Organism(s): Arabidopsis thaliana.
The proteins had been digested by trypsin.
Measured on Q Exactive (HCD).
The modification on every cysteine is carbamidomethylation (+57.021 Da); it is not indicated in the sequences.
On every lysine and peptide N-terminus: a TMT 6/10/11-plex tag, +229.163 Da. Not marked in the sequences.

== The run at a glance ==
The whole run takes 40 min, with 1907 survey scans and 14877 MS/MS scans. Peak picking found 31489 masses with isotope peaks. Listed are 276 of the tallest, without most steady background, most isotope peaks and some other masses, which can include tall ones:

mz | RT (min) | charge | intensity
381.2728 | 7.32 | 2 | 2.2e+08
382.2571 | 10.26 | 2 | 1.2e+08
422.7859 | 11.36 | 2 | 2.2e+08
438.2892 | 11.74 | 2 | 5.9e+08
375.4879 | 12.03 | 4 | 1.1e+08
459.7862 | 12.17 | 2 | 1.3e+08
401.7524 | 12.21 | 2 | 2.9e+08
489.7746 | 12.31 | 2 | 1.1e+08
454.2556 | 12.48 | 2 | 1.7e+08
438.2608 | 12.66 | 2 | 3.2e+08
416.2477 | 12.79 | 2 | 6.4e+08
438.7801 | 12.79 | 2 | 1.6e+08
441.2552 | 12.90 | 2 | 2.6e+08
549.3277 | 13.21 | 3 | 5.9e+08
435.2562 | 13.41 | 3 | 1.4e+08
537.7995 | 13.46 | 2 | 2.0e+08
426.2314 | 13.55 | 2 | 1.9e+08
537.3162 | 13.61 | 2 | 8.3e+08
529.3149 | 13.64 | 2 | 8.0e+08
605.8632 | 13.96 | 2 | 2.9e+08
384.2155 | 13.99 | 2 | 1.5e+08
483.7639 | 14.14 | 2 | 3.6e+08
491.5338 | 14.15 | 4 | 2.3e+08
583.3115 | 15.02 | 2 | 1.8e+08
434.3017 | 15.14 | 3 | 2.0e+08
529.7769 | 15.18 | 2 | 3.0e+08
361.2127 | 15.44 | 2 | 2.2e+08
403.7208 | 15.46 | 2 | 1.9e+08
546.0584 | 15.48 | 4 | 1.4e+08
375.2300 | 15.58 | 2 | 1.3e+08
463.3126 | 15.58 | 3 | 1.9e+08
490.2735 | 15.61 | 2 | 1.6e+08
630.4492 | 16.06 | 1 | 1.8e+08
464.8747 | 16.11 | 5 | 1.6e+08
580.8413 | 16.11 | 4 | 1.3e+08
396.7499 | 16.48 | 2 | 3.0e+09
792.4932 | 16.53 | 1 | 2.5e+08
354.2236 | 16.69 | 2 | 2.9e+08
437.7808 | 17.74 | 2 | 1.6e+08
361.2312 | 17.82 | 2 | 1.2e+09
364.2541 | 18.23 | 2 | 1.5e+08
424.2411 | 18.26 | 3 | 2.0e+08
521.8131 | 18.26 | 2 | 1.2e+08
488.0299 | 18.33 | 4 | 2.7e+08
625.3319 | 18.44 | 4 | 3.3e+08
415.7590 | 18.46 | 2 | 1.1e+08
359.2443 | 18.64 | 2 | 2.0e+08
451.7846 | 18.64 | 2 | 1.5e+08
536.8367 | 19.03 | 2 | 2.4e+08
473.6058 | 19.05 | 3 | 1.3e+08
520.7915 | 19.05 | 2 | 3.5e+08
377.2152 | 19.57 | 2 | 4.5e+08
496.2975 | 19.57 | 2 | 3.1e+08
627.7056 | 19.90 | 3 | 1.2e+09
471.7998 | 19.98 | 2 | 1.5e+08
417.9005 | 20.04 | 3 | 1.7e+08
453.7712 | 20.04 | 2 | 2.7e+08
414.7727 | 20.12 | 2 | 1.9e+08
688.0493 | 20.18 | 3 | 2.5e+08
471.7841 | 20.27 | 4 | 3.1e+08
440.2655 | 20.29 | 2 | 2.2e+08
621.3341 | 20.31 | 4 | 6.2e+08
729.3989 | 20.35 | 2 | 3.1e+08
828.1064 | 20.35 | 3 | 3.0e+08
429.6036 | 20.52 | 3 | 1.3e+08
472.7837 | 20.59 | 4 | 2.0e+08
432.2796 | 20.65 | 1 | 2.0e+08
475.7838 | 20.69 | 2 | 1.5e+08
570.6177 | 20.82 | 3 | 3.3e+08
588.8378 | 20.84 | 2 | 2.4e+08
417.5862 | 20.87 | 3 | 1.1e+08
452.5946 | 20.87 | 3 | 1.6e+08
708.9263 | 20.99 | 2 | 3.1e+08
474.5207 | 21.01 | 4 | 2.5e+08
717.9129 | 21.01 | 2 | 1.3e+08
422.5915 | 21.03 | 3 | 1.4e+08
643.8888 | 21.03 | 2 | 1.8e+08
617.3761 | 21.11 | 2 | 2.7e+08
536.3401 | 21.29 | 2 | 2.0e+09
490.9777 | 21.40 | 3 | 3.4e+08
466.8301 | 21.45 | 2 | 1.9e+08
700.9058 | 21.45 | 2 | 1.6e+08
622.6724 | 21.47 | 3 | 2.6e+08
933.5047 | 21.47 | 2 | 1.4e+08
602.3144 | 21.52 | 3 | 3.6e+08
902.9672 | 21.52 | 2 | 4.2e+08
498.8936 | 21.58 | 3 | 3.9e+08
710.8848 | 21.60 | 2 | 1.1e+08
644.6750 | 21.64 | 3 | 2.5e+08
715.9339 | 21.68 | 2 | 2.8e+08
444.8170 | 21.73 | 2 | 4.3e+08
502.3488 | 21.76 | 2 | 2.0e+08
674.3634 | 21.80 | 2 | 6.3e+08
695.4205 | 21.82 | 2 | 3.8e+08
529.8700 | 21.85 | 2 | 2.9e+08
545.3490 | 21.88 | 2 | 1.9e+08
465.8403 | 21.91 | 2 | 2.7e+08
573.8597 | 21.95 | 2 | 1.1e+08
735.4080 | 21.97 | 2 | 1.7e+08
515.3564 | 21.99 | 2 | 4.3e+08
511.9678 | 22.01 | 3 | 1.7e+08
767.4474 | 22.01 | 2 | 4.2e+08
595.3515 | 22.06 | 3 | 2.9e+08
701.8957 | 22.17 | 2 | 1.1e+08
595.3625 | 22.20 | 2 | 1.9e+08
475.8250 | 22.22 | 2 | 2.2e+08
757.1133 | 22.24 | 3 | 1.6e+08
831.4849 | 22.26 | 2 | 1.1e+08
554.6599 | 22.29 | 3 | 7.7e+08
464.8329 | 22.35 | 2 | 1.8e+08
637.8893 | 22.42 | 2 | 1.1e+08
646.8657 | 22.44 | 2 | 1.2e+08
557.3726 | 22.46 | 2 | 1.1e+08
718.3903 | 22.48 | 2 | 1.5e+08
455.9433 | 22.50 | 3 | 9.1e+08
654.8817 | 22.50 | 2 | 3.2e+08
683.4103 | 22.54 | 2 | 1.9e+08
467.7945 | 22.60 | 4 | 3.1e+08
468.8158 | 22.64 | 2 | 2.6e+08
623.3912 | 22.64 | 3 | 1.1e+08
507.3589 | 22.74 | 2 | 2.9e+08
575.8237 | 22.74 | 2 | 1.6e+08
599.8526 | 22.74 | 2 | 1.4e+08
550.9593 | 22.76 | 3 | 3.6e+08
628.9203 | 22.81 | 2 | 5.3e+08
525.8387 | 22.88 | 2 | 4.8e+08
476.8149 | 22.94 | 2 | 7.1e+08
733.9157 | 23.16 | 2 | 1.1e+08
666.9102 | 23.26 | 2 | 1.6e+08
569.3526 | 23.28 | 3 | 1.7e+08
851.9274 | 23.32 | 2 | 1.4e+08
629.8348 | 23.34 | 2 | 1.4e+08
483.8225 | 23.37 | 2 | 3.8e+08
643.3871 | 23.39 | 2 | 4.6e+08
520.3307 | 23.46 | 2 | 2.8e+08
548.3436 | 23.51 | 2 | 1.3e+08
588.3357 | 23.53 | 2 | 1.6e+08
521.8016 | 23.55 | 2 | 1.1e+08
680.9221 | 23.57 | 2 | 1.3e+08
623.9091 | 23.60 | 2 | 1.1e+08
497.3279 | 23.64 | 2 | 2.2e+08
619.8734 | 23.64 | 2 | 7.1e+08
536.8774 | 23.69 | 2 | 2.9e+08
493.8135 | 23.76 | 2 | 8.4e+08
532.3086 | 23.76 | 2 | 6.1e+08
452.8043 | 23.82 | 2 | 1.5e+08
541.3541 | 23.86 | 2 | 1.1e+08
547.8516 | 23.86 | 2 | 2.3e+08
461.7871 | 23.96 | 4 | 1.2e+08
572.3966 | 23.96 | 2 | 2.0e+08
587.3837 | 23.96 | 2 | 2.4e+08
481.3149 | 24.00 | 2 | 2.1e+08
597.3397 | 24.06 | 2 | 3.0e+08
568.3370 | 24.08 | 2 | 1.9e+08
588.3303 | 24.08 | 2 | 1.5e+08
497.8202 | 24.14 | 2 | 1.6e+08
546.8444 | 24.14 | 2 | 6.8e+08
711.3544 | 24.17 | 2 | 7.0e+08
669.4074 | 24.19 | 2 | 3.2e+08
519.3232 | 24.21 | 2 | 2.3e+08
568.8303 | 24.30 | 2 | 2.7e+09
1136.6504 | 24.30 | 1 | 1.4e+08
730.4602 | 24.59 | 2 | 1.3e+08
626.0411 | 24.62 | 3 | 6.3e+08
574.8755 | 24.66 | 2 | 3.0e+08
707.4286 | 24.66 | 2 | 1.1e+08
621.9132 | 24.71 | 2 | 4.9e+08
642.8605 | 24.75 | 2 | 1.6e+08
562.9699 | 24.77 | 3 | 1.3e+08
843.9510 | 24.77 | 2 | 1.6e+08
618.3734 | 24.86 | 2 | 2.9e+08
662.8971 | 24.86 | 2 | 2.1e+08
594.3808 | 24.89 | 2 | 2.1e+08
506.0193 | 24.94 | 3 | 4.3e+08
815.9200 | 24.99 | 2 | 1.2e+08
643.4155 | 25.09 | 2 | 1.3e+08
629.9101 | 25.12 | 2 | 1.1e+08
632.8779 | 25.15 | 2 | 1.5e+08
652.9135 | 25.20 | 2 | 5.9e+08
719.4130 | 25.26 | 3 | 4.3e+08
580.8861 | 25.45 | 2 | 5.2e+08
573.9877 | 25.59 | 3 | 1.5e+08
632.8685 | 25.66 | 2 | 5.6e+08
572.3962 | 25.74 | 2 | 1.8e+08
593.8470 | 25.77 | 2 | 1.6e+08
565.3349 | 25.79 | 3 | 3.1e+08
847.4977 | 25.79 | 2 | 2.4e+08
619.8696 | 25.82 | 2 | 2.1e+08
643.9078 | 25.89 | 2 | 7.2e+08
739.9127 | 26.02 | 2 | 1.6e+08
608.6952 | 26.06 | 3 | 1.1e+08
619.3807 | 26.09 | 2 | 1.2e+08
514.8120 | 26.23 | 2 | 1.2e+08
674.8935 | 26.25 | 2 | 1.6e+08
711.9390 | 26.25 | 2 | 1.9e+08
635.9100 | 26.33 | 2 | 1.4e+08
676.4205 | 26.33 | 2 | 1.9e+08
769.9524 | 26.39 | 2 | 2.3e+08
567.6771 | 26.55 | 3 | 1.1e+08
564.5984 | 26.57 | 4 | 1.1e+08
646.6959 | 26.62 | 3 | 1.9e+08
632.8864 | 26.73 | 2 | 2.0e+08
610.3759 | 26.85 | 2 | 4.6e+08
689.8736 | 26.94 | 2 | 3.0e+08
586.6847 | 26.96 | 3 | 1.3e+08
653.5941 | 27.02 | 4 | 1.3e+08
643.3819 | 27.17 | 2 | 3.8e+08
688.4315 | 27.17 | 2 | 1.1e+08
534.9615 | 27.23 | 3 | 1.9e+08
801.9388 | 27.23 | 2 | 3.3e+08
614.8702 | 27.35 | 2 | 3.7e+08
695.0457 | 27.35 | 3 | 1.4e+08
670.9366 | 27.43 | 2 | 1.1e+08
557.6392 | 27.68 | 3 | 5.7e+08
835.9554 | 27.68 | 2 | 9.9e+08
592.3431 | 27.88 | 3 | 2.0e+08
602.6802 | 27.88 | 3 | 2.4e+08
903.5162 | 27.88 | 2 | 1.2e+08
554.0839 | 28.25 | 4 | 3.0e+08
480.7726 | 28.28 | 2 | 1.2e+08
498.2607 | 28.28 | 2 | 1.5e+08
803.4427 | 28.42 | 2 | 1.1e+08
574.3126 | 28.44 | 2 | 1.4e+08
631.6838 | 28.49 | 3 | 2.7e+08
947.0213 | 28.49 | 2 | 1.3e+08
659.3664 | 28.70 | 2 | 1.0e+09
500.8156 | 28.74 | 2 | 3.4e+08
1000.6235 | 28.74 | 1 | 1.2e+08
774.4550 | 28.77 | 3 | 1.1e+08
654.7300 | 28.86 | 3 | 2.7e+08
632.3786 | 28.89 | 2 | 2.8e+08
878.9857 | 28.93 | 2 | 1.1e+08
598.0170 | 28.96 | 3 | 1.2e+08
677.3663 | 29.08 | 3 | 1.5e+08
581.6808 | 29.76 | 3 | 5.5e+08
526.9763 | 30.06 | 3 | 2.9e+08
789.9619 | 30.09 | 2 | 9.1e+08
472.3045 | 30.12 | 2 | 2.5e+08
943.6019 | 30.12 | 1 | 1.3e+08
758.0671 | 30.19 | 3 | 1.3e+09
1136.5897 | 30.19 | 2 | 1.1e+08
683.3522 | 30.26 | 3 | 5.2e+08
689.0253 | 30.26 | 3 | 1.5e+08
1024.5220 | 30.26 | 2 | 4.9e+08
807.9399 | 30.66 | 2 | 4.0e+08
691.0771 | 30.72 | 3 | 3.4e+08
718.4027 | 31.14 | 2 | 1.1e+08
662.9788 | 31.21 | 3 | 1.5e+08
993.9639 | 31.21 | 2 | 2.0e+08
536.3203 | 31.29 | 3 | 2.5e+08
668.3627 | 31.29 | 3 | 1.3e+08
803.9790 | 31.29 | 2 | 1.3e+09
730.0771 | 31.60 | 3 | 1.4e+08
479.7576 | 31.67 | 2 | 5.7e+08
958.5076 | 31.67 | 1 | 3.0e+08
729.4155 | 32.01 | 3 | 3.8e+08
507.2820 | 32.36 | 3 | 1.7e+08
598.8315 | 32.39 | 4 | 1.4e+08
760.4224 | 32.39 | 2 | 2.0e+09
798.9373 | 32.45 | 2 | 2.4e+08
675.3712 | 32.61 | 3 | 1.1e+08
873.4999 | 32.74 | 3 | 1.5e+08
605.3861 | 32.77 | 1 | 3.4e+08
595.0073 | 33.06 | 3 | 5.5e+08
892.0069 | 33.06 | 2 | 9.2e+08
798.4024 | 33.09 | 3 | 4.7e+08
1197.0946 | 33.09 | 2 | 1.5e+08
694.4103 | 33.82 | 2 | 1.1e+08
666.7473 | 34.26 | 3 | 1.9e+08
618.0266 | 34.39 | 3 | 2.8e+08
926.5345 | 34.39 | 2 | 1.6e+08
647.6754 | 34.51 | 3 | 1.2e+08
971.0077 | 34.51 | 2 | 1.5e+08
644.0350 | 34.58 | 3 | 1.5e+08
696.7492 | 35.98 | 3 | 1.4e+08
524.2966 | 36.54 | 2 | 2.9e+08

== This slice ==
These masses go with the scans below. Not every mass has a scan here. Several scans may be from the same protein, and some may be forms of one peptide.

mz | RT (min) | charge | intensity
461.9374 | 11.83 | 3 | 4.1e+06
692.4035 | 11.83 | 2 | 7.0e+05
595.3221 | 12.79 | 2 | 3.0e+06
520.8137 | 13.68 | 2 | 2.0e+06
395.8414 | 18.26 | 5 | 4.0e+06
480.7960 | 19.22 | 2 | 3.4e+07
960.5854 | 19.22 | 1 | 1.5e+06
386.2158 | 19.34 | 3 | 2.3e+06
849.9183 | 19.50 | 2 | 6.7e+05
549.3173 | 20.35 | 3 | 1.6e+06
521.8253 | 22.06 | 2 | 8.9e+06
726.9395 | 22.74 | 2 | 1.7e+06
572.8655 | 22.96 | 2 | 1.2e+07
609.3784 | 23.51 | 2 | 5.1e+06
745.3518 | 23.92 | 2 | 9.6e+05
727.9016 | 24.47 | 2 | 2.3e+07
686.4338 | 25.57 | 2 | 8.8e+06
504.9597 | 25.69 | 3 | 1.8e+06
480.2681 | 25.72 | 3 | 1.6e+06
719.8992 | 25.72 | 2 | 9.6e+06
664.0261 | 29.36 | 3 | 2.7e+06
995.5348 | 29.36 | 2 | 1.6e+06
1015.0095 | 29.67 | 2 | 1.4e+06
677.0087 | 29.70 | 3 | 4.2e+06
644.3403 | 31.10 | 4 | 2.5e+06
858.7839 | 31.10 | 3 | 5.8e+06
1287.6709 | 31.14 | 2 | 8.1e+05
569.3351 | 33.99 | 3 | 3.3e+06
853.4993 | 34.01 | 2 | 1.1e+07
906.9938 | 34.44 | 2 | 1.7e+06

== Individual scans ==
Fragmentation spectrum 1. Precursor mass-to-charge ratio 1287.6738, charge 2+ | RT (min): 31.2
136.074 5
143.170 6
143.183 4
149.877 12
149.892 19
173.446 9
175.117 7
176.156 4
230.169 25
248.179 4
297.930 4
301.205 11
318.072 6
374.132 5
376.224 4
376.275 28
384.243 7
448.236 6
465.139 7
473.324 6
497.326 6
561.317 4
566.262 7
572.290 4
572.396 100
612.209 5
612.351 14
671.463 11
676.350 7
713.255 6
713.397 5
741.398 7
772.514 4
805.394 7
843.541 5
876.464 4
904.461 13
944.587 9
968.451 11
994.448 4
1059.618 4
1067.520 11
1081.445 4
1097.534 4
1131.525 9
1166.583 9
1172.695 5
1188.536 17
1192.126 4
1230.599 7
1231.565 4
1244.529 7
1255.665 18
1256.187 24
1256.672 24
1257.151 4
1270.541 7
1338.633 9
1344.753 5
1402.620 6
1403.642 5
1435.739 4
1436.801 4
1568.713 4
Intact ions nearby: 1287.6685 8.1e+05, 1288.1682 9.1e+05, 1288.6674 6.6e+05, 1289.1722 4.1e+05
Sequence: AM[Oxidation]LDEYYVGDIDTATVPVK
ID confidence: high, 99%
Alternative assignments: n/a
Source protein: Cytochrome B5 isoform D (CYTB5-D, Q9ZWT2)
What each peak is: 572.396 y3 | 376.275 y1 | 230.169 whole tag | 1255.665 p-64^2 | 612.351 b4-64 | 904.461 b6-64 | 1067.520 b7-64 | 968.451 b6 | 671.463 y4 | 301.205 b1 | 1338.633 b10-64 | 1166.583 b8-64 | 1131.525 b7 | 944.587 y7 | 741.398 b5-64 | 676.350 b4 | 805.394 b5 | 384.243 b2-64 | 1230.599 b8 | 497.326 b3-64 | 448.236 b2 | 1402.620 b10 | 136.074 immonium Y | 1344.753 y11 | 1172.695 y9 | 713.397 y12-18^2 | 843.541 y6 | 1059.618 y8 | 876.464 y14-18^2 | 561.317 b3 | 772.514 y5

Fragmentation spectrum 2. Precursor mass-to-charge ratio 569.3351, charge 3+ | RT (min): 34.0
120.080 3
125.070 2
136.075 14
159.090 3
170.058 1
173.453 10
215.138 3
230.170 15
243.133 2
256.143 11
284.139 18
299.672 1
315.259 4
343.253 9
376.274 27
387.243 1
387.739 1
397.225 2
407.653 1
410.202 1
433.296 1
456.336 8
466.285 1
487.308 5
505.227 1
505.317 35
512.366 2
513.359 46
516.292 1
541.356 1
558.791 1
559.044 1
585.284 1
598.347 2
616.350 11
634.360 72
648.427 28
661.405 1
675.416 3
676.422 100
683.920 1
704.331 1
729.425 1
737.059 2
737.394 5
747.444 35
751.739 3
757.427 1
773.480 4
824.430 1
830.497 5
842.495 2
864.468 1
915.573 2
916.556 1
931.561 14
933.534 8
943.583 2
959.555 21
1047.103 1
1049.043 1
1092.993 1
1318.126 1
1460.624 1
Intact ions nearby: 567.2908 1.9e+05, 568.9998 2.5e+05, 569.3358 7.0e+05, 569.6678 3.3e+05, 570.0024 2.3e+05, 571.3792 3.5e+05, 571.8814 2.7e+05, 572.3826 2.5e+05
Sequence: LLGYPWIEEK
ID confidence: high, 99%
Alternative assignments: n/a
Source protein: Beta carbonic anhydrase 5, chloroplastic (BCA5, Q94CE3)
What each peak is: 676.422 b4 | 634.360 y3 | 513.359 b3 | 505.317 y2 | 747.444 y4 | 648.427 a4 | 376.274 y1 | 959.555 b6 | 284.139 PW internal | 230.170 whole tag | 931.561 a6 | 136.075 immonium Y | 616.350 y3-18 | 256.143 PW-28 internal | 343.253 b1 | 456.336 b2 | 487.308 y2-18 | 773.480 b5 | 315.259 a1 | 159.090 immonium W | 215.138 IE-28 internal | 243.133 IE internal | 397.225 PWI internal | 729.425 y4-18

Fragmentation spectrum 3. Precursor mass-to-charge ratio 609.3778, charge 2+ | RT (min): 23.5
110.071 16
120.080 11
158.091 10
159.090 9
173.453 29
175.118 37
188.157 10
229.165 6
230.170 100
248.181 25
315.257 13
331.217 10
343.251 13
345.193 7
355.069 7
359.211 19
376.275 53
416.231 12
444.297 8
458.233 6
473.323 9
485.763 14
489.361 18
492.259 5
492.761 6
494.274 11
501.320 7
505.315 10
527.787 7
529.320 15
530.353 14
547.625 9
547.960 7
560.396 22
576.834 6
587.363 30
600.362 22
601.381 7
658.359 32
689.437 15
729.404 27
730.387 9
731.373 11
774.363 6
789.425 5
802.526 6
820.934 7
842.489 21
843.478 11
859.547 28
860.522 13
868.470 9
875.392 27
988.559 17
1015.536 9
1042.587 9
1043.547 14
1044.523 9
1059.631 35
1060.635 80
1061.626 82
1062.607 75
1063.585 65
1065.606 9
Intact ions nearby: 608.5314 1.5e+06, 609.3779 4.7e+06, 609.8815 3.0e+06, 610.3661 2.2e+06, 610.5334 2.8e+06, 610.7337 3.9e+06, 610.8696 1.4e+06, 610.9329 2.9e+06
Sequence: EGLEALK
ID confidence: medium, 80%
Alternative assignments: EGIEALK [very low, 20%]
These differ only by I and L, which have the same mass.
Source protein: Malate dehydrogenase 1, mitochondrial (At1g53240, Q9ZP06) (or a close relative)
What each peak is under the best match: 230.170 whole tag | 376.275 y1 | 658.359 b4 | 859.547 y6 | 729.404 b5 | 600.362 p-18^2 | 560.396 y3 | 842.489 b6 | 359.211 b1 | 489.361 y2 | 689.437 y4 | 529.320 b3 | 416.231 b2 | 331.217 a1 | 501.320 a3 | 802.526 y5

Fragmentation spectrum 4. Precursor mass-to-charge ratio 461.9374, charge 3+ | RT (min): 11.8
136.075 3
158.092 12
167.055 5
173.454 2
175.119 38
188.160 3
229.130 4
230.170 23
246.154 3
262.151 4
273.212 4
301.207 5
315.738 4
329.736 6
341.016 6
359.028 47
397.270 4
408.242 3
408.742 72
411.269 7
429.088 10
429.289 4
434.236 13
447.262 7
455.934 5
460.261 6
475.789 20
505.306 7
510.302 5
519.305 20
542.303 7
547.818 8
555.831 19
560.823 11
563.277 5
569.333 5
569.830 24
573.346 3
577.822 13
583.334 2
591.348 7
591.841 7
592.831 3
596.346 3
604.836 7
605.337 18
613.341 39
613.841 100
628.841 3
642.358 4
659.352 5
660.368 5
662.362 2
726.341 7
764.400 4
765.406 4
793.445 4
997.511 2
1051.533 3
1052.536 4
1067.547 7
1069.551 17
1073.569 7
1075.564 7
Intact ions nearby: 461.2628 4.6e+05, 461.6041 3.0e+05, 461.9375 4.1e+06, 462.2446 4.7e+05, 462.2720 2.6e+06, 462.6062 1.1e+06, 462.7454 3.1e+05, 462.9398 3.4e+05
Sequence: AKYESTAR
ID confidence: high, 99%
Alternative assignments: n/a
Source protein: Ubiquitin-conjugating enzyme E2 28 (UBC28, Q94F47)
What each peak is: 175.119 y1 | 569.830 b6^2 | 230.170 whole tag | 519.305 b5^2 | 475.789 b4^2 | 434.236 y4 | 158.092 y1-17 | 560.823 b6-18^2 | 542.303 y7^2 | 411.269 b3^2 | 726.341 y6 | 329.736 b2^2 | 563.277 y5 | 455.934 p-18^3 | 510.302 b5-18^2 | 301.207 b1 | 229.130 y2-17 | 273.212 a1 | 136.075 immonium Y | 596.346 b7-18^2 | 246.154 y2

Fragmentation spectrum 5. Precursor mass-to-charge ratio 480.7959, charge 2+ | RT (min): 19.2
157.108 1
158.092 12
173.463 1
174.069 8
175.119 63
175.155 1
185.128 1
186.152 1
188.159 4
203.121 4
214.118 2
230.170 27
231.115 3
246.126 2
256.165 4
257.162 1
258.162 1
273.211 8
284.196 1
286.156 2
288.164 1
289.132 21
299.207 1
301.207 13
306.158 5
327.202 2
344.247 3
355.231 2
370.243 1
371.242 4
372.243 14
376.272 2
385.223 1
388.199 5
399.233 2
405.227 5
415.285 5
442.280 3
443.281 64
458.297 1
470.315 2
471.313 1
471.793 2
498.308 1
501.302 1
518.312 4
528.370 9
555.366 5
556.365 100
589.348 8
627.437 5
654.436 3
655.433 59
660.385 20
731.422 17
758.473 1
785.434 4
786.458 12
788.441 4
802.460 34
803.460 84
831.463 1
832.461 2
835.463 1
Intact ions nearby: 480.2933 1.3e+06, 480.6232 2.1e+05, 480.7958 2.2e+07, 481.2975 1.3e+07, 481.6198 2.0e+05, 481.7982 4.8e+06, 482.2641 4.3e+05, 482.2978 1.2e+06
Sequence: AAAIVMR
ID confidence: high, 99%
Alternative assignments: n/a
Source protein: ABC transporter G family member 36 (ABCG36, Q9XIE2) (or a close relative)
What each peak is: 556.365 b4 | 443.281 b3 | 175.119 y1 | 655.433 b5 | 230.170 whole tag | 289.132 y2-17 | 660.385 y6 | 372.243 b2 | 301.207 b1 | 158.092 y1-17 | 528.370 a4 | 273.211 a1 | 589.348 y5 | 388.199 y3-17 | 306.158 y2 | 405.227 y3 | 627.437 a5 | 415.285 a3 | 256.165 AAI internal | 518.312 y4 | 203.121 VM-28 internal | 231.115 VM internal | 344.247 a2 | 471.793 p-18^2 | 355.231 AAIV internal | 157.108 y1-18 | 185.128 AI internal | 284.196 AIV internal

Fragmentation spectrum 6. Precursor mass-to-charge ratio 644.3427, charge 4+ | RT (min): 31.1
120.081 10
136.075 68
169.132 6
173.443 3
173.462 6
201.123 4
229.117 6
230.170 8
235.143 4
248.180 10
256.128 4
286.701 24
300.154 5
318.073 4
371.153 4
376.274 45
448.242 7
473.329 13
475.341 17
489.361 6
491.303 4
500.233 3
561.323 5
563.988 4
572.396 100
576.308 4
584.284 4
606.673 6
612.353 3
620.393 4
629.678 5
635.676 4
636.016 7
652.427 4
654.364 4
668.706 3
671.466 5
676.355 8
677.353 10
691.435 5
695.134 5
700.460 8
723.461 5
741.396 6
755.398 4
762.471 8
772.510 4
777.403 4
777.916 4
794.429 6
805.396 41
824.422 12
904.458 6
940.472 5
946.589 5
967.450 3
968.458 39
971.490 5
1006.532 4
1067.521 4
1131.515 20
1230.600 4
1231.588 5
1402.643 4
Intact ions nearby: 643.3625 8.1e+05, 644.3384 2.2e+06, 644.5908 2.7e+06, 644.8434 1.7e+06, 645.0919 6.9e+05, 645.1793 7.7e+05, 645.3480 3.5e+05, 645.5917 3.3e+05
Same neutral mass as scan 1, at another charge and at about the same time. The peaks in common include that scan's b6, b7, b8, b10, y1, y3, y4 and y5.
Sequence: AM[Oxidation]LDEYYVGDIDTATVPVK
ID confidence: high, 99%
Alternative assignments: n/a
Source protein: Cytochrome B5 isoform D (CYTB5-D, Q9ZWT2)
What each peak is: 572.396 y3 | 136.075 immonium Y | 376.274 y1 | 805.396 b5 | 968.458 b6 | 286.701 y3^2 | 1131.515 b7 | 475.341 y2 | 676.355 b4 | 230.170 whole tag | 448.242 b2 | 904.458 b6-64 | 741.396 b5-64 | 229.117 LD internal | 671.466 y4 | 561.323 b3 | 772.510 y5 | 1067.521 b7-64 | 1230.600 b8 | 777.403 a5 | 1402.643 b10 | 201.123 TV internal | 612.353 b4-64

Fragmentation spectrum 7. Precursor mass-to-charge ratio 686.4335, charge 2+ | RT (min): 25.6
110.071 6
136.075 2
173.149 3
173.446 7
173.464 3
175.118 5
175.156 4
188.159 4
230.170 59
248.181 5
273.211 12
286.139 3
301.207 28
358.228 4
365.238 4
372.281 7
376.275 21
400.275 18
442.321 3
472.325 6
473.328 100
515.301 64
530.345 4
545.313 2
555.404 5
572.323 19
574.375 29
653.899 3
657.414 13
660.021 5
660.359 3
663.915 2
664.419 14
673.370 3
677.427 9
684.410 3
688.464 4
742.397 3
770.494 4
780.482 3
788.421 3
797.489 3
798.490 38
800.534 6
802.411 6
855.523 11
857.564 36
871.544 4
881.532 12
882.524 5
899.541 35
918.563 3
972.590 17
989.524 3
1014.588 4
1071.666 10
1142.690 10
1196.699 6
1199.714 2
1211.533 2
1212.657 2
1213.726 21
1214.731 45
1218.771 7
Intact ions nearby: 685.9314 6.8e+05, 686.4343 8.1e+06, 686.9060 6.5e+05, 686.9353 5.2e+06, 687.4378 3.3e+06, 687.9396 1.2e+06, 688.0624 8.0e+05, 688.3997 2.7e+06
Sequence: AVN[Deamidated]GLLTPK
ID confidence: high, 99%
Alternative assignments: n/a
Source protein: ABC transporter I family member 6, chloroplastic (ABCI6, Q9CAF5)
What each peak is: 473.328 y2 | 515.301 b3 | 230.170 whole tag | 798.490 b6 | 857.564 y6 | 899.541 b7 | 574.375 y3 | 301.207 b1 | 376.275 y1 | 572.323 b4 | 400.275 b2 | 972.590 y7 | 881.532 b7-18 | 273.211 a1 | 1071.666 y8 | 677.427 p-18^2 | 372.281 a2 | 770.494 a6 | 871.544 a7 | 286.139 N[Deamidated]GL internal | 780.482 b6-18

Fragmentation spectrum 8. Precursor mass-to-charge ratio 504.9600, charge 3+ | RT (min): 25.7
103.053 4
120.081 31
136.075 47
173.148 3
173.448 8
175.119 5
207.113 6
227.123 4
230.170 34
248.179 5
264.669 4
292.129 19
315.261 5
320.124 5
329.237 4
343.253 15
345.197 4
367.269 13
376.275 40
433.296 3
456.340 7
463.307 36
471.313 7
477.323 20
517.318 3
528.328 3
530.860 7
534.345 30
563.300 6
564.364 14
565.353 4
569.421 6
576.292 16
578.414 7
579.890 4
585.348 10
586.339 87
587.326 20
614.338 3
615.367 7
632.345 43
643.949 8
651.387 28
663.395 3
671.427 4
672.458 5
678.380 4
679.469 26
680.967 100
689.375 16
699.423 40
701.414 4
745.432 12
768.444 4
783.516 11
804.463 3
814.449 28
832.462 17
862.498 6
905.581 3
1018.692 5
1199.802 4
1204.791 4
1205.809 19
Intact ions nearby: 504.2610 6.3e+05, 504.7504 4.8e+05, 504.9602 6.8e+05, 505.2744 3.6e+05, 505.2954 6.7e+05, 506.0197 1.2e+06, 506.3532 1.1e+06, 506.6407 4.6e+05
Sequence: LQDLYSSTK
ID confidence: high, 99%
Alternative assignments: n/a
Source protein: SH3 domain-containing protein 1 (SH3P1, Q9C865)
What each peak is: 586.339 b3 | 136.075 immonium Y | 699.423 b4 | 376.275 y1 | 230.170 whole tag | 814.449 y5 | 651.387 y4 | 477.323 y2 | 343.253 b1 | 471.313 b2 | 315.261 a1 | 671.427 a4

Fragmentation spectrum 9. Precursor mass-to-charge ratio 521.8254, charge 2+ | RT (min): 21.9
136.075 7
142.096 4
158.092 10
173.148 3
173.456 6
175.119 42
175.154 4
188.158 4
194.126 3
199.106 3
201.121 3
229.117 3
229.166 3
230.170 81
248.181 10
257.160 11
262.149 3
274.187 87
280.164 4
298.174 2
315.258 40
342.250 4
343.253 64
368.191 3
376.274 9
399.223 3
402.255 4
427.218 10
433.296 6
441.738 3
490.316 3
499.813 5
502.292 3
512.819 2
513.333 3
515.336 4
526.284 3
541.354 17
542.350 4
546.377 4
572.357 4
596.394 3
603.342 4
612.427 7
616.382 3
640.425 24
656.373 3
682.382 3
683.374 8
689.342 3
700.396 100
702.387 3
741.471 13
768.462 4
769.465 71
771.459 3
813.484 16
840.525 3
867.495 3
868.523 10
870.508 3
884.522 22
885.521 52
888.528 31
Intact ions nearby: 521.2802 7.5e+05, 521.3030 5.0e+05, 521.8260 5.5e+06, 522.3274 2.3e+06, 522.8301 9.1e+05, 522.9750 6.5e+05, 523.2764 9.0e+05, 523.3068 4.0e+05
Sequence: LPTVEVR
ID confidence: high, 99%
Alternative assignments: n/a
Source protein: ABC transporter G family member 36 (ABCG36, Q9XIE2) (or a close relative)
What each peak is: 700.396 y6 | 274.187 y2 | 230.170 whole tag | 769.465 b5 | 343.253 b1 | 175.119 y1 | 315.258 a1 | 640.425 b4 | 541.354 b3 | 741.471 a5 | 257.160 y2-17 | 427.218 PTVE internal | 158.092 y1-17 | 683.374 y6-17 | 612.427 a4 | 280.164 PTV-18 internal | 603.342 y5 | 199.106 PT internal | 526.284 PTVEV internal | 502.292 y4 | 201.121 TV internal | 682.382 y6-18 | 229.117 VE internal | 298.174 PTV internal | 512.819 p-18^2

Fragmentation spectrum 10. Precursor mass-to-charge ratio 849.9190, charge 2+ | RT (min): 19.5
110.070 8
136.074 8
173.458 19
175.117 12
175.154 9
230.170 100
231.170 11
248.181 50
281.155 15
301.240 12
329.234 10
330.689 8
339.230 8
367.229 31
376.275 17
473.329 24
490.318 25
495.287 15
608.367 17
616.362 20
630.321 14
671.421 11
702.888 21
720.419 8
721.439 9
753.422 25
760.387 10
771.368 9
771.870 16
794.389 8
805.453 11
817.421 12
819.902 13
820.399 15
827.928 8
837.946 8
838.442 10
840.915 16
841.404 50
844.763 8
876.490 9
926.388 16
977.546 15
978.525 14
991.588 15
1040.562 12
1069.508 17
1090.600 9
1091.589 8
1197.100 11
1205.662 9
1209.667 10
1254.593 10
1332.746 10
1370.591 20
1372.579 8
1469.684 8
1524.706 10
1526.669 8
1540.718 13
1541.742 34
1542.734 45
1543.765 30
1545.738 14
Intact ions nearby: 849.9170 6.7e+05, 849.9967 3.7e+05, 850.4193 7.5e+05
Sequence: no peptide assigned

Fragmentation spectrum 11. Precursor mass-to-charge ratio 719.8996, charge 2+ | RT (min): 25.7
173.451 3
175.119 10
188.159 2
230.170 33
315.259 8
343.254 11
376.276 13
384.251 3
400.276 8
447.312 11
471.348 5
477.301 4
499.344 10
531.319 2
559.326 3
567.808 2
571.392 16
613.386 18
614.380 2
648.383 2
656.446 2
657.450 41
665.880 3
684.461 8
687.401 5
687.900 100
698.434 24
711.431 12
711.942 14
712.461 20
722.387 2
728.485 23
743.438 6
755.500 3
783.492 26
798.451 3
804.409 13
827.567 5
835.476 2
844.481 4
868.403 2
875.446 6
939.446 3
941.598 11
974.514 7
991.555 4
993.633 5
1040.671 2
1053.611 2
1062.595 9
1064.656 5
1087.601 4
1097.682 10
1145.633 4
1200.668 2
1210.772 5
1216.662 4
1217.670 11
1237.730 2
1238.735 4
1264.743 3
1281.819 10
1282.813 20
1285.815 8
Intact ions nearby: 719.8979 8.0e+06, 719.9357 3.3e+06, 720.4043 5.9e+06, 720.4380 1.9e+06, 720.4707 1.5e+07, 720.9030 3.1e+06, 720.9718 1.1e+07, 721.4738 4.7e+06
Sequence: M[Oxidation]AFTGDAVLIR
ID confidence: fairly high, 90%
Alternative assignments: n/a
Source protein: Persulfide dioxygenase ETHE1 homolog, mitochondrial (GLY3, Q9C8L4)
What each peak is: 687.900 p-64^2 | 230.170 whole tag | 571.392 y5 | 804.409 b6-64 | 175.119 y1 | 1062.595 y10 | 974.514 y9-17 | 875.446 b7-64 | 743.438 y7 | 991.555 y9 | 844.481 y8 | 1087.601 b9-64 | 939.446 b7 | 868.403 b6
Likely interfering peptide: LGVNVAPIAK, 2+, precursor 720.47. Ions: 376.276 y1 | 400.276 b2 | 447.312 y2 | 499.344 b3 | 613.386 b4 | 657.450 y4 | 728.485 y5 | 783.492 b6 | 941.598 y7 | 993.633 b8 | 1040.671 y8 | 1097.682 y9

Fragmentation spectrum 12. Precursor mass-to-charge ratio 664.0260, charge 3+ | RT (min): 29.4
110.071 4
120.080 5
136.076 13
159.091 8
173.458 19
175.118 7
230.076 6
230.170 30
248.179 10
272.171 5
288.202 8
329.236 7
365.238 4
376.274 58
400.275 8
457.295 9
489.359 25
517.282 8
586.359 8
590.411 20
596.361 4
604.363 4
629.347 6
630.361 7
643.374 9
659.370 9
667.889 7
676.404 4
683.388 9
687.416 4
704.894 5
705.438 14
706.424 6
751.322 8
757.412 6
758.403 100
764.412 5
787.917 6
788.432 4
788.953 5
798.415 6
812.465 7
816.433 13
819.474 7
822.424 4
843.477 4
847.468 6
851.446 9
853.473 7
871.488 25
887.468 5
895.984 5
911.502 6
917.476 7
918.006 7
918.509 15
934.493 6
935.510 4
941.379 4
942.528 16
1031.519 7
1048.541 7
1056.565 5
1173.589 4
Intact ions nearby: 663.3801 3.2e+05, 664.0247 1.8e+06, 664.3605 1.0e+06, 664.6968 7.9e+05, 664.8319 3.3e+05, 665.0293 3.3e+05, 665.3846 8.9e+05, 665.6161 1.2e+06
Sequence: VAGWDLANDNDTLK
ID confidence: high, 99%
Alternative assignments: n/a
Source protein: Pterin-4-alpha-carbinolamine dehydratase 2, mitochondrial (PDL2, Q6QJ72)
What each peak is: 758.403 b5 | 376.274 y1 | 230.170 whole tag | 489.359 y2 | 871.488 b6 | 590.411 y3 | 942.528 b7 | 705.438 y4 | 457.295 b3 | 643.374 b4 | 159.091 immonium W | 400.275 b2 | 853.473 b6-18 | 819.474 y5 | 1031.519 y7-17 | 1048.541 y7 | 917.476 y6-17 | 329.236 b1 | 230.076 ND internal | 934.493 y6 | 1056.565 b8 | 687.416 y4-18

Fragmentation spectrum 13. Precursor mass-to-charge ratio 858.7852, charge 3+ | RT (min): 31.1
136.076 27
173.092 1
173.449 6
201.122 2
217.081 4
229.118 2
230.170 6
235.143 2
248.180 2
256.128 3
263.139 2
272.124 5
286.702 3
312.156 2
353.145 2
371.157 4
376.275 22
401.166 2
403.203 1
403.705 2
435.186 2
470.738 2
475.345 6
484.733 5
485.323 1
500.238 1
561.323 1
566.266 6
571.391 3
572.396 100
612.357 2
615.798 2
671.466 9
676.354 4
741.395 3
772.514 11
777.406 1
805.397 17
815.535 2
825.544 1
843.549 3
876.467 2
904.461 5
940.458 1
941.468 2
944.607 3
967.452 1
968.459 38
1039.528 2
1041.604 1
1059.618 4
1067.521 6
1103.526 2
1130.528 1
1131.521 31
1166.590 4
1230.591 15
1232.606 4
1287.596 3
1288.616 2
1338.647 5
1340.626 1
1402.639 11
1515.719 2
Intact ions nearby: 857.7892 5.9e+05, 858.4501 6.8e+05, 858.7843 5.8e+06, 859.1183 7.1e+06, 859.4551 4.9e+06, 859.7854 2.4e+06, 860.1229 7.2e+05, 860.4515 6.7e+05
The same neutral mass as scan 1, in a different charge state and at about the same time. Recurring here: that scan's b10, y1, y3, y4, y5, y6, y7 and y8.
Sequence: AM[Oxidation]LDEYYVGDIDTATVPVK
ID confidence: high, 99%
Alternative assignments: n/a
Source protein: Cytochrome B5 isoform D (CYTB5-D, Q9ZWT2)
What each peak is: 572.396 y3 | 968.459 b6 | 1131.521 b7 | 136.076 immonium Y | 376.275 y1 | 805.397 b5 | 1230.591 b8 | 1402.639 b10 | 772.514 y5 | 671.466 y4 | 1067.521 b7-64 | 475.345 y2 | 230.170 whole tag | 272.124 VGD internal | 1338.647 b10-64 | 904.461 b6-64 | 676.354 b4 | 1059.618 y8 | 217.081 DT internal | 1166.590 b8-64 | 843.549 y6 | 286.702 y3^2 | 944.607 y7 | 741.395 b5-64 | 1103.526 a7 | 229.118 LD internal | 435.186 YVGD internal | 612.357 b4-64 | 401.166 GDID internal | 1515.719 b11 | 201.122 TV internal | 876.467 y14-18^2 | 235.143 YV-28 internal | 263.139 YV internal | 940.458 a6 | 561.323 b3 | 825.544 y6-18 | 1041.604 y8-18 | 777.406 a5 | 173.092 TA internal

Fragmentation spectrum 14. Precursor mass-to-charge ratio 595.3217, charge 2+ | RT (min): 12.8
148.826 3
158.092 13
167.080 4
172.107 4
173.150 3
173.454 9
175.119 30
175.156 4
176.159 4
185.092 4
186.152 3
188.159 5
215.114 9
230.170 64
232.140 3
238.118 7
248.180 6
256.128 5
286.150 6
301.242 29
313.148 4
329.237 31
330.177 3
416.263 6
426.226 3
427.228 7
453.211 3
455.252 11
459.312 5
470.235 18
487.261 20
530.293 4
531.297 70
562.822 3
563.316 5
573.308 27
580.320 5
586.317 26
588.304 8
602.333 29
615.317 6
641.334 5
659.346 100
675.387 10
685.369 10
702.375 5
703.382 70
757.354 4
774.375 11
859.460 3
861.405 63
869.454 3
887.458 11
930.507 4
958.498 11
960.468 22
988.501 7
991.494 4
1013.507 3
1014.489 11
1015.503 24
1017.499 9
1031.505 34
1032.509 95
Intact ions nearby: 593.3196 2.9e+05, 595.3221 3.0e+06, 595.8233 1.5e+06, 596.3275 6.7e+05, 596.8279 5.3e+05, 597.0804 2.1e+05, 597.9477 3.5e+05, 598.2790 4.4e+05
Sequence: VSDATPSAGR
ID confidence: high, 99%
Alternative assignments: n/a
Source protein: hypothetical protein (AN1_LOCUS26742, A0A654GF01)
What each peak is: 659.346 y7 | 531.297 b3 | 703.382 b5 | 230.170 whole tag | 861.405 y9 | 329.237 b1 | 175.119 y1 | 301.242 a1 | 602.333 b4 | 586.317 p-18^2 | 487.261 y5 | 470.235 y5-17 | 158.092 y1-17 | 774.375 y8 | 958.498 b8 | 887.458 b7 | 675.387 a5 | 685.369 b5-18 | 215.114 y2-17 | 588.304 y6 | 238.118 PSA-18 internal | 286.150 y3-17 | 256.128 PSA internal | 641.334 y7-18 | 167.080 PS-18 internal | 930.507 a8 | 185.092 PS internal | 313.148 PSAG internal | 869.454 b7-18 | 232.140 y2 | 330.177 y7^2

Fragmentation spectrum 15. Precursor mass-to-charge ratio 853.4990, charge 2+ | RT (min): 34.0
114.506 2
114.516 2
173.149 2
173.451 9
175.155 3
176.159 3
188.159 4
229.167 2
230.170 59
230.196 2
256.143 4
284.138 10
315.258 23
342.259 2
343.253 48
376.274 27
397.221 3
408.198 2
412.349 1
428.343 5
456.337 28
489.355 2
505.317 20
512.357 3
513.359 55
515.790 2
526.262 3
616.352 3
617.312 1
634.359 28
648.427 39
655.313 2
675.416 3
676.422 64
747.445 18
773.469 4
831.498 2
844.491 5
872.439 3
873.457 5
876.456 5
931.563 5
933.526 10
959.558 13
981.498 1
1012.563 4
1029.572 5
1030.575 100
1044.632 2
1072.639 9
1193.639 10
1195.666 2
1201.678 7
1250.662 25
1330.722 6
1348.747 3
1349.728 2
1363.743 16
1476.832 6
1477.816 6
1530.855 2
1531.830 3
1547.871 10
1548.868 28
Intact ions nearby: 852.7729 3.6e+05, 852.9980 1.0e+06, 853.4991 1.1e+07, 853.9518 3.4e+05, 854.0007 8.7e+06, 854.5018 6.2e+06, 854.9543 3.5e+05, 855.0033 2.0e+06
Same neutral mass as scan 2, at another charge and at about the same time. Shared peaks include that scan's b3, b4, b5, b6, y1, y2, y3 and y4.
Sequence: LLGYPWIEEK
ID confidence: high, 99%
Alternative assignments: n/a
Source protein: Beta carbonic anhydrase 5, chloroplastic (BCA5, Q94CE3)
What each peak is: 1030.575 y6 | 676.422 b4 | 230.170 whole tag | 513.359 b3 | 343.253 b1 | 648.427 a4 | 456.337 b2 | 634.359 y3 | 376.274 y1 | 1250.662 y8 | 315.258 a1 | 505.317 y2 | 747.445 y4 | 1363.743 y9 | 959.558 b6 | 1193.639 y7 | 284.138 PW internal | 933.526 y5 | 1072.639 b7 | 1201.678 b8 | 1330.722 b9 | 931.563 a6 | 428.343 a2 | 844.491 p-18^2 | 773.469 b5 | 1012.563 y6-18 | 256.143 PW-28 internal | 526.262 PWIE internal | 397.221 PWI internal | 616.352 y3-18 | 515.790 y6^2

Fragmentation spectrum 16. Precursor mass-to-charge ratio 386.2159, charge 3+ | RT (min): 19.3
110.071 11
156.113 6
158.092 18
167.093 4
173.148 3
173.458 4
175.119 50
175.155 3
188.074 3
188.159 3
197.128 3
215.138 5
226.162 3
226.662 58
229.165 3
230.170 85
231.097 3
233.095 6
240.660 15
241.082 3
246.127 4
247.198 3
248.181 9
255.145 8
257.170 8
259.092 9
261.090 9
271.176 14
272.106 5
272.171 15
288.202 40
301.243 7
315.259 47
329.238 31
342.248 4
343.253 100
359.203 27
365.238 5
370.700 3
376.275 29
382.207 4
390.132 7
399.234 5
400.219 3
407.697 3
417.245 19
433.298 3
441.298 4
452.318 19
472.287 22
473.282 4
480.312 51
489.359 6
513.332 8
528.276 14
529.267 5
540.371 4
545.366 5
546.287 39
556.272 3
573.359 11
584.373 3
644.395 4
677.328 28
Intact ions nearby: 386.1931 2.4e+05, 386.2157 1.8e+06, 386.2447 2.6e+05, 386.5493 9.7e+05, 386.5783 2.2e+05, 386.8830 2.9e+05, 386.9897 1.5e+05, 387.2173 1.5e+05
Sequence: LHMEELR
ID confidence: high, 99%
Alternative assignments: n/a
Source protein: Tropomyosin (At5g64180, A0A654GDW6)
What each peak is: 343.253 b1 | 230.170 whole tag | 480.312 b2 | 175.119 y1 | 315.259 a1 | 288.202 y2 | 546.287 y4 | 677.328 y5 | 452.318 a2 | 417.245 y3 | 158.092 y1-17 | 240.660 b2^2 | 528.276 y4-18 | 271.176 y2-17 | 110.071 immonium H | 261.090 ME internal | 259.092 EE internal | 390.132 MEE internal | 233.095 ME-28 internal | 399.234 y3-18 | 407.697 y6^2 | 231.097 EE-28 internal | 370.700 b4^2 | 241.082 EE-18 internal | 400.219 y3-17

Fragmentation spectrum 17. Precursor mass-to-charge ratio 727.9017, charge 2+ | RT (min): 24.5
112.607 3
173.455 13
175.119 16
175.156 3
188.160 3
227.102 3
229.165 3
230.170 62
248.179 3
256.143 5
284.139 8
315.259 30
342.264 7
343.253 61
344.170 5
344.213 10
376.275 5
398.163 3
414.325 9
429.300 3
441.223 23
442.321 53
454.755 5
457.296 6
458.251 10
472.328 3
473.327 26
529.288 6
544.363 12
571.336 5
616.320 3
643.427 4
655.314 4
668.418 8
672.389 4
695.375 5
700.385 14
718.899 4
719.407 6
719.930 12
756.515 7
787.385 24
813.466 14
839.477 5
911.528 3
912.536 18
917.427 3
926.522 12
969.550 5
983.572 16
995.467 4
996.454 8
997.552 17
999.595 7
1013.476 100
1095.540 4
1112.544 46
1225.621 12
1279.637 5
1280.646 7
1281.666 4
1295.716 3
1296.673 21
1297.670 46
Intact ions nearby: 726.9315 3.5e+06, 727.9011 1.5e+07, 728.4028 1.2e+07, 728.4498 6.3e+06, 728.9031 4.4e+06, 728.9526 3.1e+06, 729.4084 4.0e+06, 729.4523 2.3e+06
Sequence: IVPEGNSAPWR
ID confidence: high, 99%
Alternative assignments: n/a
Source protein: Uncharacterized protein (AN1_LOCUS2247, A0A654EDN6)
What each peak is: 1013.476 y9 | 230.170 whole tag | 343.253 b1 | 442.321 b2 | 1112.544 y10 | 315.259 a1 | 787.385 y7 | 441.223 y3-17 | 997.552 b8 | 175.119 y1 | 926.522 b7 | 458.251 y3 | 414.325 a2 | 284.139 PW internal | 996.454 y9-17 | 668.418 b4 | 719.407 p-18^2 M+1 | 529.288 y4 | 344.170 y2-17 | 969.550 a8 | 256.143 PW-28 internal | 839.477 b6 | 718.899 p-18^2 | 995.467 y9-18 | 616.320 y5 | 227.102 PE internal
Likely interfering peptide: NINELVAPK, 2+, precursor 728.45. Ions: 376.275 y1 | 457.296 b2 | 473.327 y2 | 544.363 y3 | 571.336 b3 | 700.385 b4 | 756.515 y5 | 813.466 b5 | 912.536 b6 | 983.572 b7

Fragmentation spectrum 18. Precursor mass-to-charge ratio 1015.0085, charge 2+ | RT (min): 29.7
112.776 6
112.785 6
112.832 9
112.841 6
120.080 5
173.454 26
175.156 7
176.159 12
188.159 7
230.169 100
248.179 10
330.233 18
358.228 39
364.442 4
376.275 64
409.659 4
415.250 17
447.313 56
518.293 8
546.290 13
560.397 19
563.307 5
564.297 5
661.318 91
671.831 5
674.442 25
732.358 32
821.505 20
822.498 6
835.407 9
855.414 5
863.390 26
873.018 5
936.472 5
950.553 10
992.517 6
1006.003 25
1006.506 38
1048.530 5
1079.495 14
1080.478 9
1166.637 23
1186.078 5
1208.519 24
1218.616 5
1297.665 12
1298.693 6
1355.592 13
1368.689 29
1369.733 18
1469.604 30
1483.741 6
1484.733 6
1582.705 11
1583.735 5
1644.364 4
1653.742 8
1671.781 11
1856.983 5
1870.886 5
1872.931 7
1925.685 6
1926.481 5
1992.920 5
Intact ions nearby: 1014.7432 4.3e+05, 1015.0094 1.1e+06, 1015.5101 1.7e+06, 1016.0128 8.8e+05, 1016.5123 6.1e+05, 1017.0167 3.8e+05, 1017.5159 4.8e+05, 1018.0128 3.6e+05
Sequence: QGMDAMSEEFNIAK
ID confidence: high, 99%
Alternative assignments: n/a
Source protein: Phosphomethylpyrimidine synthase, chloroplastic (THIC, O82392)
What each peak is: 230.169 whole tag | 661.318 b4 | 376.275 y1 | 447.313 y2 | 358.228 b1 | 1006.506 p-17^2 | 732.358 b5 | 1469.604 b11 | 1368.689 y10 | 863.390 b6 | 674.442 y4 | 1006.003 p-18^2 | 1208.519 b9 | 1166.637 y8 | 821.505 y5 | 560.397 y3 | 330.233 a1 | 415.250 b2 | 1355.592 b10 | 546.290 b3 | 1297.665 y9 | 1671.781 y13 | 1582.705 b12 | 950.553 y6 | 1653.742 b13 | 518.293 a3 | 1484.733 y11 M+1 | 1483.741 y11 | 120.080 immonium F

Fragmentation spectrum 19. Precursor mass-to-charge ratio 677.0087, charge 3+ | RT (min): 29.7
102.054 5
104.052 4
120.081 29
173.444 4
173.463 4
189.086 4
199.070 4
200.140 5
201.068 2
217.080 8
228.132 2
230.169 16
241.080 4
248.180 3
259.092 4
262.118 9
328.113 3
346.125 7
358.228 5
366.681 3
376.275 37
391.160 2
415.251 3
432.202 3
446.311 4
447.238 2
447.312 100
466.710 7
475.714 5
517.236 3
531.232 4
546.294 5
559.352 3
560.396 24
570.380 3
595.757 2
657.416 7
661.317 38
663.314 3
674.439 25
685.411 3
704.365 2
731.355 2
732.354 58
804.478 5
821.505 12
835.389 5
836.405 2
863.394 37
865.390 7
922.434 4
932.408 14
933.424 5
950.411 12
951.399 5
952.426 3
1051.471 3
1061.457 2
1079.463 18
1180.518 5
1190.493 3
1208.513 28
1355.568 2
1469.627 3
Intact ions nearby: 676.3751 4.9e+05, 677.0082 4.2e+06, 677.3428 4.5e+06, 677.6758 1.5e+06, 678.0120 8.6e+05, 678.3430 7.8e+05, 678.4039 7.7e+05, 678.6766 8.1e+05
The same neutral mass as scan 18, in a different charge state and at about the same time. Recurring here: that scan's b9, b10, b11, y1, y2, y3, y4 and y5.
Sequence: QGMDAMSEEFNIAK
ID confidence: high, 99%
Alternative assignments: n/a
Source protein: Phosphomethylpyrimidine synthase, chloroplastic (THIC, O82392)
What each peak is: 447.312 y2 | 732.354 b5 | 661.317 b4 | 863.394 b6 | 376.275 y1 | 120.081 immonium F | 1208.513 b9 | 674.439 y4 | 560.396 y3 | 1079.463 b8 | 230.169 whole tag | 932.408 b7-18 | 821.505 y5 | 262.118 FN internal | 217.080 SE internal | 657.416 y4-17 | 346.125 SEE internal | 1180.518 a9 | 200.140 NI-28 internal | 804.478 y5-17 | 358.228 b1 | 546.294 b3 | 102.054 immonium E | 199.070 SE-18 internal | 104.052 immonium M | 189.086 SE-28 internal | 259.092 EE internal | 241.080 EE-18 internal | 1051.471 a8 | 1469.627 b11 | 328.113 SEE-18 internal | 415.251 b2 | 1190.493 b9-18 | 1355.568 b10 | 1061.457 b8-18 | 228.132 NI internal | 836.405 y13^2 | 391.160 EFN internal

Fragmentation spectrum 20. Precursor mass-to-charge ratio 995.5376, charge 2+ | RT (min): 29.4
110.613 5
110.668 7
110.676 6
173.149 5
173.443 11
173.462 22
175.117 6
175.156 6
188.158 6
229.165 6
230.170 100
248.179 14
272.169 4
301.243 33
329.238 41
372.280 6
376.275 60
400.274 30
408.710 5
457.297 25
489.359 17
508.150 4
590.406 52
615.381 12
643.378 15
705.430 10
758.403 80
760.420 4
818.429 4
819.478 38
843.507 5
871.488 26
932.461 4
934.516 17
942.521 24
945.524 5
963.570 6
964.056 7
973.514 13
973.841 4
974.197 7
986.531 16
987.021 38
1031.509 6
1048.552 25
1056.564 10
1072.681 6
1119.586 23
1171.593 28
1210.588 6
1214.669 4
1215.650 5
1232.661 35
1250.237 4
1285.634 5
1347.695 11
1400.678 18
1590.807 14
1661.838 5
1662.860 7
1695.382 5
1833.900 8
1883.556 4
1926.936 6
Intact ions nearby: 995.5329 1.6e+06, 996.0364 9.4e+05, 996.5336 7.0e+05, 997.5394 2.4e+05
Same neutral mass as scan 12, at another charge and at about the same time. Recurring here: scan 12's b7, b8, y1, y2, y3, y4, y5 and y7.
Sequence: VAGWDLANDNDTLK
ID confidence: high, 99%
Alternative assignments: n/a
Source protein: Pterin-4-alpha-carbinolamine dehydratase 2, mitochondrial (PDL2, Q6QJ72)
What each peak is: 230.170 whole tag | 758.403 b5 | 376.275 y1 | 590.406 y3 | 329.238 b1 | 987.021 p-17^2 | 819.478 y5 | 1232.661 y9 | 301.243 a1 | 400.274 b2 | 1171.593 b9 | 871.488 b6 | 457.297 b3 | 1048.552 y7 | 942.521 b7 | 1119.586 y8 | 1400.678 b11 | 934.516 y6 | 489.359 y2 | 986.531 p-18^2 | 643.378 b4 | 1590.807 y12 | 615.381 a4 | 1347.695 y10 | 705.430 y4 | 1056.564 b8 | 1031.509 y7-17 | 372.280 a2 | 1661.838 y13 | 1215.650 y9-17 | 1285.634 b10 | 1214.669 y9-18

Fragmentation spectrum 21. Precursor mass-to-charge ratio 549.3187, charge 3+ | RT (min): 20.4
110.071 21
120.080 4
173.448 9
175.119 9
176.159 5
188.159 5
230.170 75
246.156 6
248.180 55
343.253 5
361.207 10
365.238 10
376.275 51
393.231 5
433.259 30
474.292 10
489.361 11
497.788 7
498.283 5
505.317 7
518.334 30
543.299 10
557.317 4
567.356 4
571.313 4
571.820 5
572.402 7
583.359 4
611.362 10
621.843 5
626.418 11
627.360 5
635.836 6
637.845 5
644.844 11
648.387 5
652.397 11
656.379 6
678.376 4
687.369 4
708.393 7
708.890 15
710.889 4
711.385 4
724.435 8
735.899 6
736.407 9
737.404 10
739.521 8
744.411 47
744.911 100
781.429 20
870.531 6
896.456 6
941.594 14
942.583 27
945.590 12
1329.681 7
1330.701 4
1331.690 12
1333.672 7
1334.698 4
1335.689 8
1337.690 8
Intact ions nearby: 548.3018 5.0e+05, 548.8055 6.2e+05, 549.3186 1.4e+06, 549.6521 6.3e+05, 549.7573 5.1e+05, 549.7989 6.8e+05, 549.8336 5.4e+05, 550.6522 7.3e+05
Sequence: YKDEFEK
ID confidence: high, 99%
Alternative assignments: n/a
Source protein: 26S proteasome non-ATPase regulatory subunit 12 homolog A (RPN5A, Q9FIB6)
What each peak is: 230.170 whole tag | 376.275 y1 | 433.259 b3^2 | 781.429 y4 | 652.397 y3 | 365.238 a1 | 497.788 b4^2 | 505.317 y2 | 896.456 y5 | 635.836 b6^2 | 627.360 y6^2 | 393.231 b1 | 571.820 b5^2 M+1 | 120.080 immonium F | 571.313 b5^2

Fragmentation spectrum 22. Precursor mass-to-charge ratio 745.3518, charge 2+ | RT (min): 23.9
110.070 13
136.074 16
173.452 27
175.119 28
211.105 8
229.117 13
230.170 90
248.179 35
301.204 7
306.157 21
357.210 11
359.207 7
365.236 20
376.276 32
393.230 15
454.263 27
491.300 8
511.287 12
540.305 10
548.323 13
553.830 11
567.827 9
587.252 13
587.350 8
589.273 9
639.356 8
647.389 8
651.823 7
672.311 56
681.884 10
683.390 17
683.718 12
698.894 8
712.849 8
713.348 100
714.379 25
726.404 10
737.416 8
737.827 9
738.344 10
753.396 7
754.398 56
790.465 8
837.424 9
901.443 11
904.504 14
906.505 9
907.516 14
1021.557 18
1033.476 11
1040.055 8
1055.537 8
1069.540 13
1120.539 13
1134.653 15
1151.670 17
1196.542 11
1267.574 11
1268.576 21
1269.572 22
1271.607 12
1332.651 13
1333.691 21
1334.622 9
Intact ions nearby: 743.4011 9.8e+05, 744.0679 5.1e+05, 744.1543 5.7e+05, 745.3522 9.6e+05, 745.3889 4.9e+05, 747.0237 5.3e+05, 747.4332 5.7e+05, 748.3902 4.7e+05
Sequence: YFVDM[Oxidation]PGEMR
ID confidence: medium, 65%
Alternative assignments: n/a
Source protein: ABC transporter G family member 36 (ABCG36, Q9XIE2), if the peptide is right
What each peak is: 230.170 whole tag | 672.311 y6-64 | 754.398 b4 | 175.119 y1 | 306.157 y2 | 365.236 a1 | 136.074 immonium Y | 393.230 b1 | 1033.476 y9-64 | 901.443 b5 | 540.305 b2 | 726.404 a4 | 589.273 y5

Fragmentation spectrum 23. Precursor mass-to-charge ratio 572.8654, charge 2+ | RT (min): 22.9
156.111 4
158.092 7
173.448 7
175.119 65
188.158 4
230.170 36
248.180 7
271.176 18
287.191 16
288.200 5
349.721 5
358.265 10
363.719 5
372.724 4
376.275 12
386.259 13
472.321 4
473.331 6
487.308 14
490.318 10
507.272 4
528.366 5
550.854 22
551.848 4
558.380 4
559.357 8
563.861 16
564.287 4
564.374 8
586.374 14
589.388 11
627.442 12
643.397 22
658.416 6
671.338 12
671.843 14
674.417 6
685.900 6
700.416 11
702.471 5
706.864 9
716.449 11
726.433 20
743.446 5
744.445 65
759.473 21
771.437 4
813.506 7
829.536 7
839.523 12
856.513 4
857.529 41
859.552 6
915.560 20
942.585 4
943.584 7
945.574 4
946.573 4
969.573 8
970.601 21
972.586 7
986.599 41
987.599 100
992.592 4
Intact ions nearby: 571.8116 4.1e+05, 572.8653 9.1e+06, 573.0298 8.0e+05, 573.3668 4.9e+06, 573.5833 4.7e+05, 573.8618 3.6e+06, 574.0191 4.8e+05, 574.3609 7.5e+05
Sequence: GVTVGTIIR
ID confidence: high, 99%
Alternative assignments: n/a
Source protein: Protein TRIGALACTOSYLDIACYLGLYCEROL 2, chloroplastic (TGD2, Q9LTR2)
What each peak is: 175.119 y1 | 744.445 b6 | 857.529 b7 | 230.170 whole tag | 643.397 b5 | 970.601 b8 | 759.473 y7 | 726.433 b6-18 | 271.176 y2-17 | 287.191 b1 | 563.861 p-18^2 | 586.374 b4 | 487.308 b3 | 386.259 b2 | 839.523 b7-18 | 716.449 a6 | 358.265 a2 | 559.357 y5 | 158.092 y1-17 | 829.536 a7 | 658.416 y6 | 288.200 y2 | 558.380 a4

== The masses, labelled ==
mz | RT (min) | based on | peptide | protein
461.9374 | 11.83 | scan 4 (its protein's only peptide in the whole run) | AKYESTAR | UBC28 (rests on one peptide)
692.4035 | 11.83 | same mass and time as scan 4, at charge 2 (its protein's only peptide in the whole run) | AKYESTAR | UBC28 (rests on one peptide)
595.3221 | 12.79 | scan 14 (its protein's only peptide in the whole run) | VSDATPSAGR | hypothetical protein (A0A654GF01) (rests on one peptide)
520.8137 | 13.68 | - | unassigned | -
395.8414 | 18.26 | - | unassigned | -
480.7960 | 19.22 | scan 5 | AAAIVMR | ABCG36 (or a close relative)
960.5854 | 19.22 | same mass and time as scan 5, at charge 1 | AAAIVMR | ABCG36 (or a close relative)
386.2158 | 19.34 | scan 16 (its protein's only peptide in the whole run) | LHMEELR | Tropomyosin (A0A654GDW6) (rests on one peptide)
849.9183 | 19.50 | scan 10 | unassigned | -
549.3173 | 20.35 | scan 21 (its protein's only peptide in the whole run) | YKDEFEK | RPN5A (rests on one peptide)
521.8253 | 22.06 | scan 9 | LPTVEVR | ABCG36 (or a close relative)
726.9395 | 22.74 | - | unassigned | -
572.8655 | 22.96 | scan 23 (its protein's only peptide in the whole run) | GVTVGTIIR | TGD2 (rests on one peptide)
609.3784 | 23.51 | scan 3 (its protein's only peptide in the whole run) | EGLEALK (I or L uncertain) | At1g53240 (or a close relative) (rests on one peptide)
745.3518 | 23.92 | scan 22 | YFVDM[Oxidation]PGEMR (uncertain) | ABCG36, if the peptide is right
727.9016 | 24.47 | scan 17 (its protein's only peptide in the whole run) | IVPEGNSAPWR | Uncharacterized protein (A0A654EDN6) (rests on one peptide)
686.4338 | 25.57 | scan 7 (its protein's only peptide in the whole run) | AVN[Deamidated]GLLTPK | ABCI6 (rests on one peptide)
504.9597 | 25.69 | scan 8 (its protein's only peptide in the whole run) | LQDLYSSTK | SH3P1 (rests on one peptide)
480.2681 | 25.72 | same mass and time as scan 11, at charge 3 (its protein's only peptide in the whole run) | M[Oxidation]AFTGDAVLIR | GLY3 (rests on one peptide)
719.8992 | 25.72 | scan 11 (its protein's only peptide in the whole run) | M[Oxidation]AFTGDAVLIR | GLY3 (rests on one peptide)
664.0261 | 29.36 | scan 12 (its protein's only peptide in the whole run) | VAGWDLANDNDTLK | PDL2 (rests on one peptide)
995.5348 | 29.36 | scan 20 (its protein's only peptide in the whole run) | VAGWDLANDNDTLK | PDL2 (rests on one peptide)
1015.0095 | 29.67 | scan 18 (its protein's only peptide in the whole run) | QGMDAMSEEFNIAK | THIC (rests on one peptide)
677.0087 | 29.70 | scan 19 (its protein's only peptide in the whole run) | QGMDAMSEEFNIAK | THIC (rests on one peptide)
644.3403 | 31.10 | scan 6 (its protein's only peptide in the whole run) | AM[Oxidation]LDEYYVGDIDTATVPVK | CYTB5-D (rests on one peptide)
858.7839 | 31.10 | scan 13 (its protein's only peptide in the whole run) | AM[Oxidation]LDEYYVGDIDTATVPVK | CYTB5-D (rests on one peptide)
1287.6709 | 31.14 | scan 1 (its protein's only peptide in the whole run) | AM[Oxidation]LDEYYVGDIDTATVPVK | CYTB5-D (rests on one peptide)
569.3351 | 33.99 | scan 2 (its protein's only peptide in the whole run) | LLGYPWIEEK | BCA5 (rests on one peptide)
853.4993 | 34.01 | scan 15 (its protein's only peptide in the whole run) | LLGYPWIEEK | BCA5 (rests on one peptide)
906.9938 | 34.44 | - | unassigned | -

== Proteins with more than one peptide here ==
- Scans 5 and 9: 2 peptides of ABC transporter G family member 36 (ABCG36, Q9XIE2). These scans cover residues 133-139 and 1053-1059 of its 1469 residues. Each could also come from a close relative. Scan 22 may belong here too.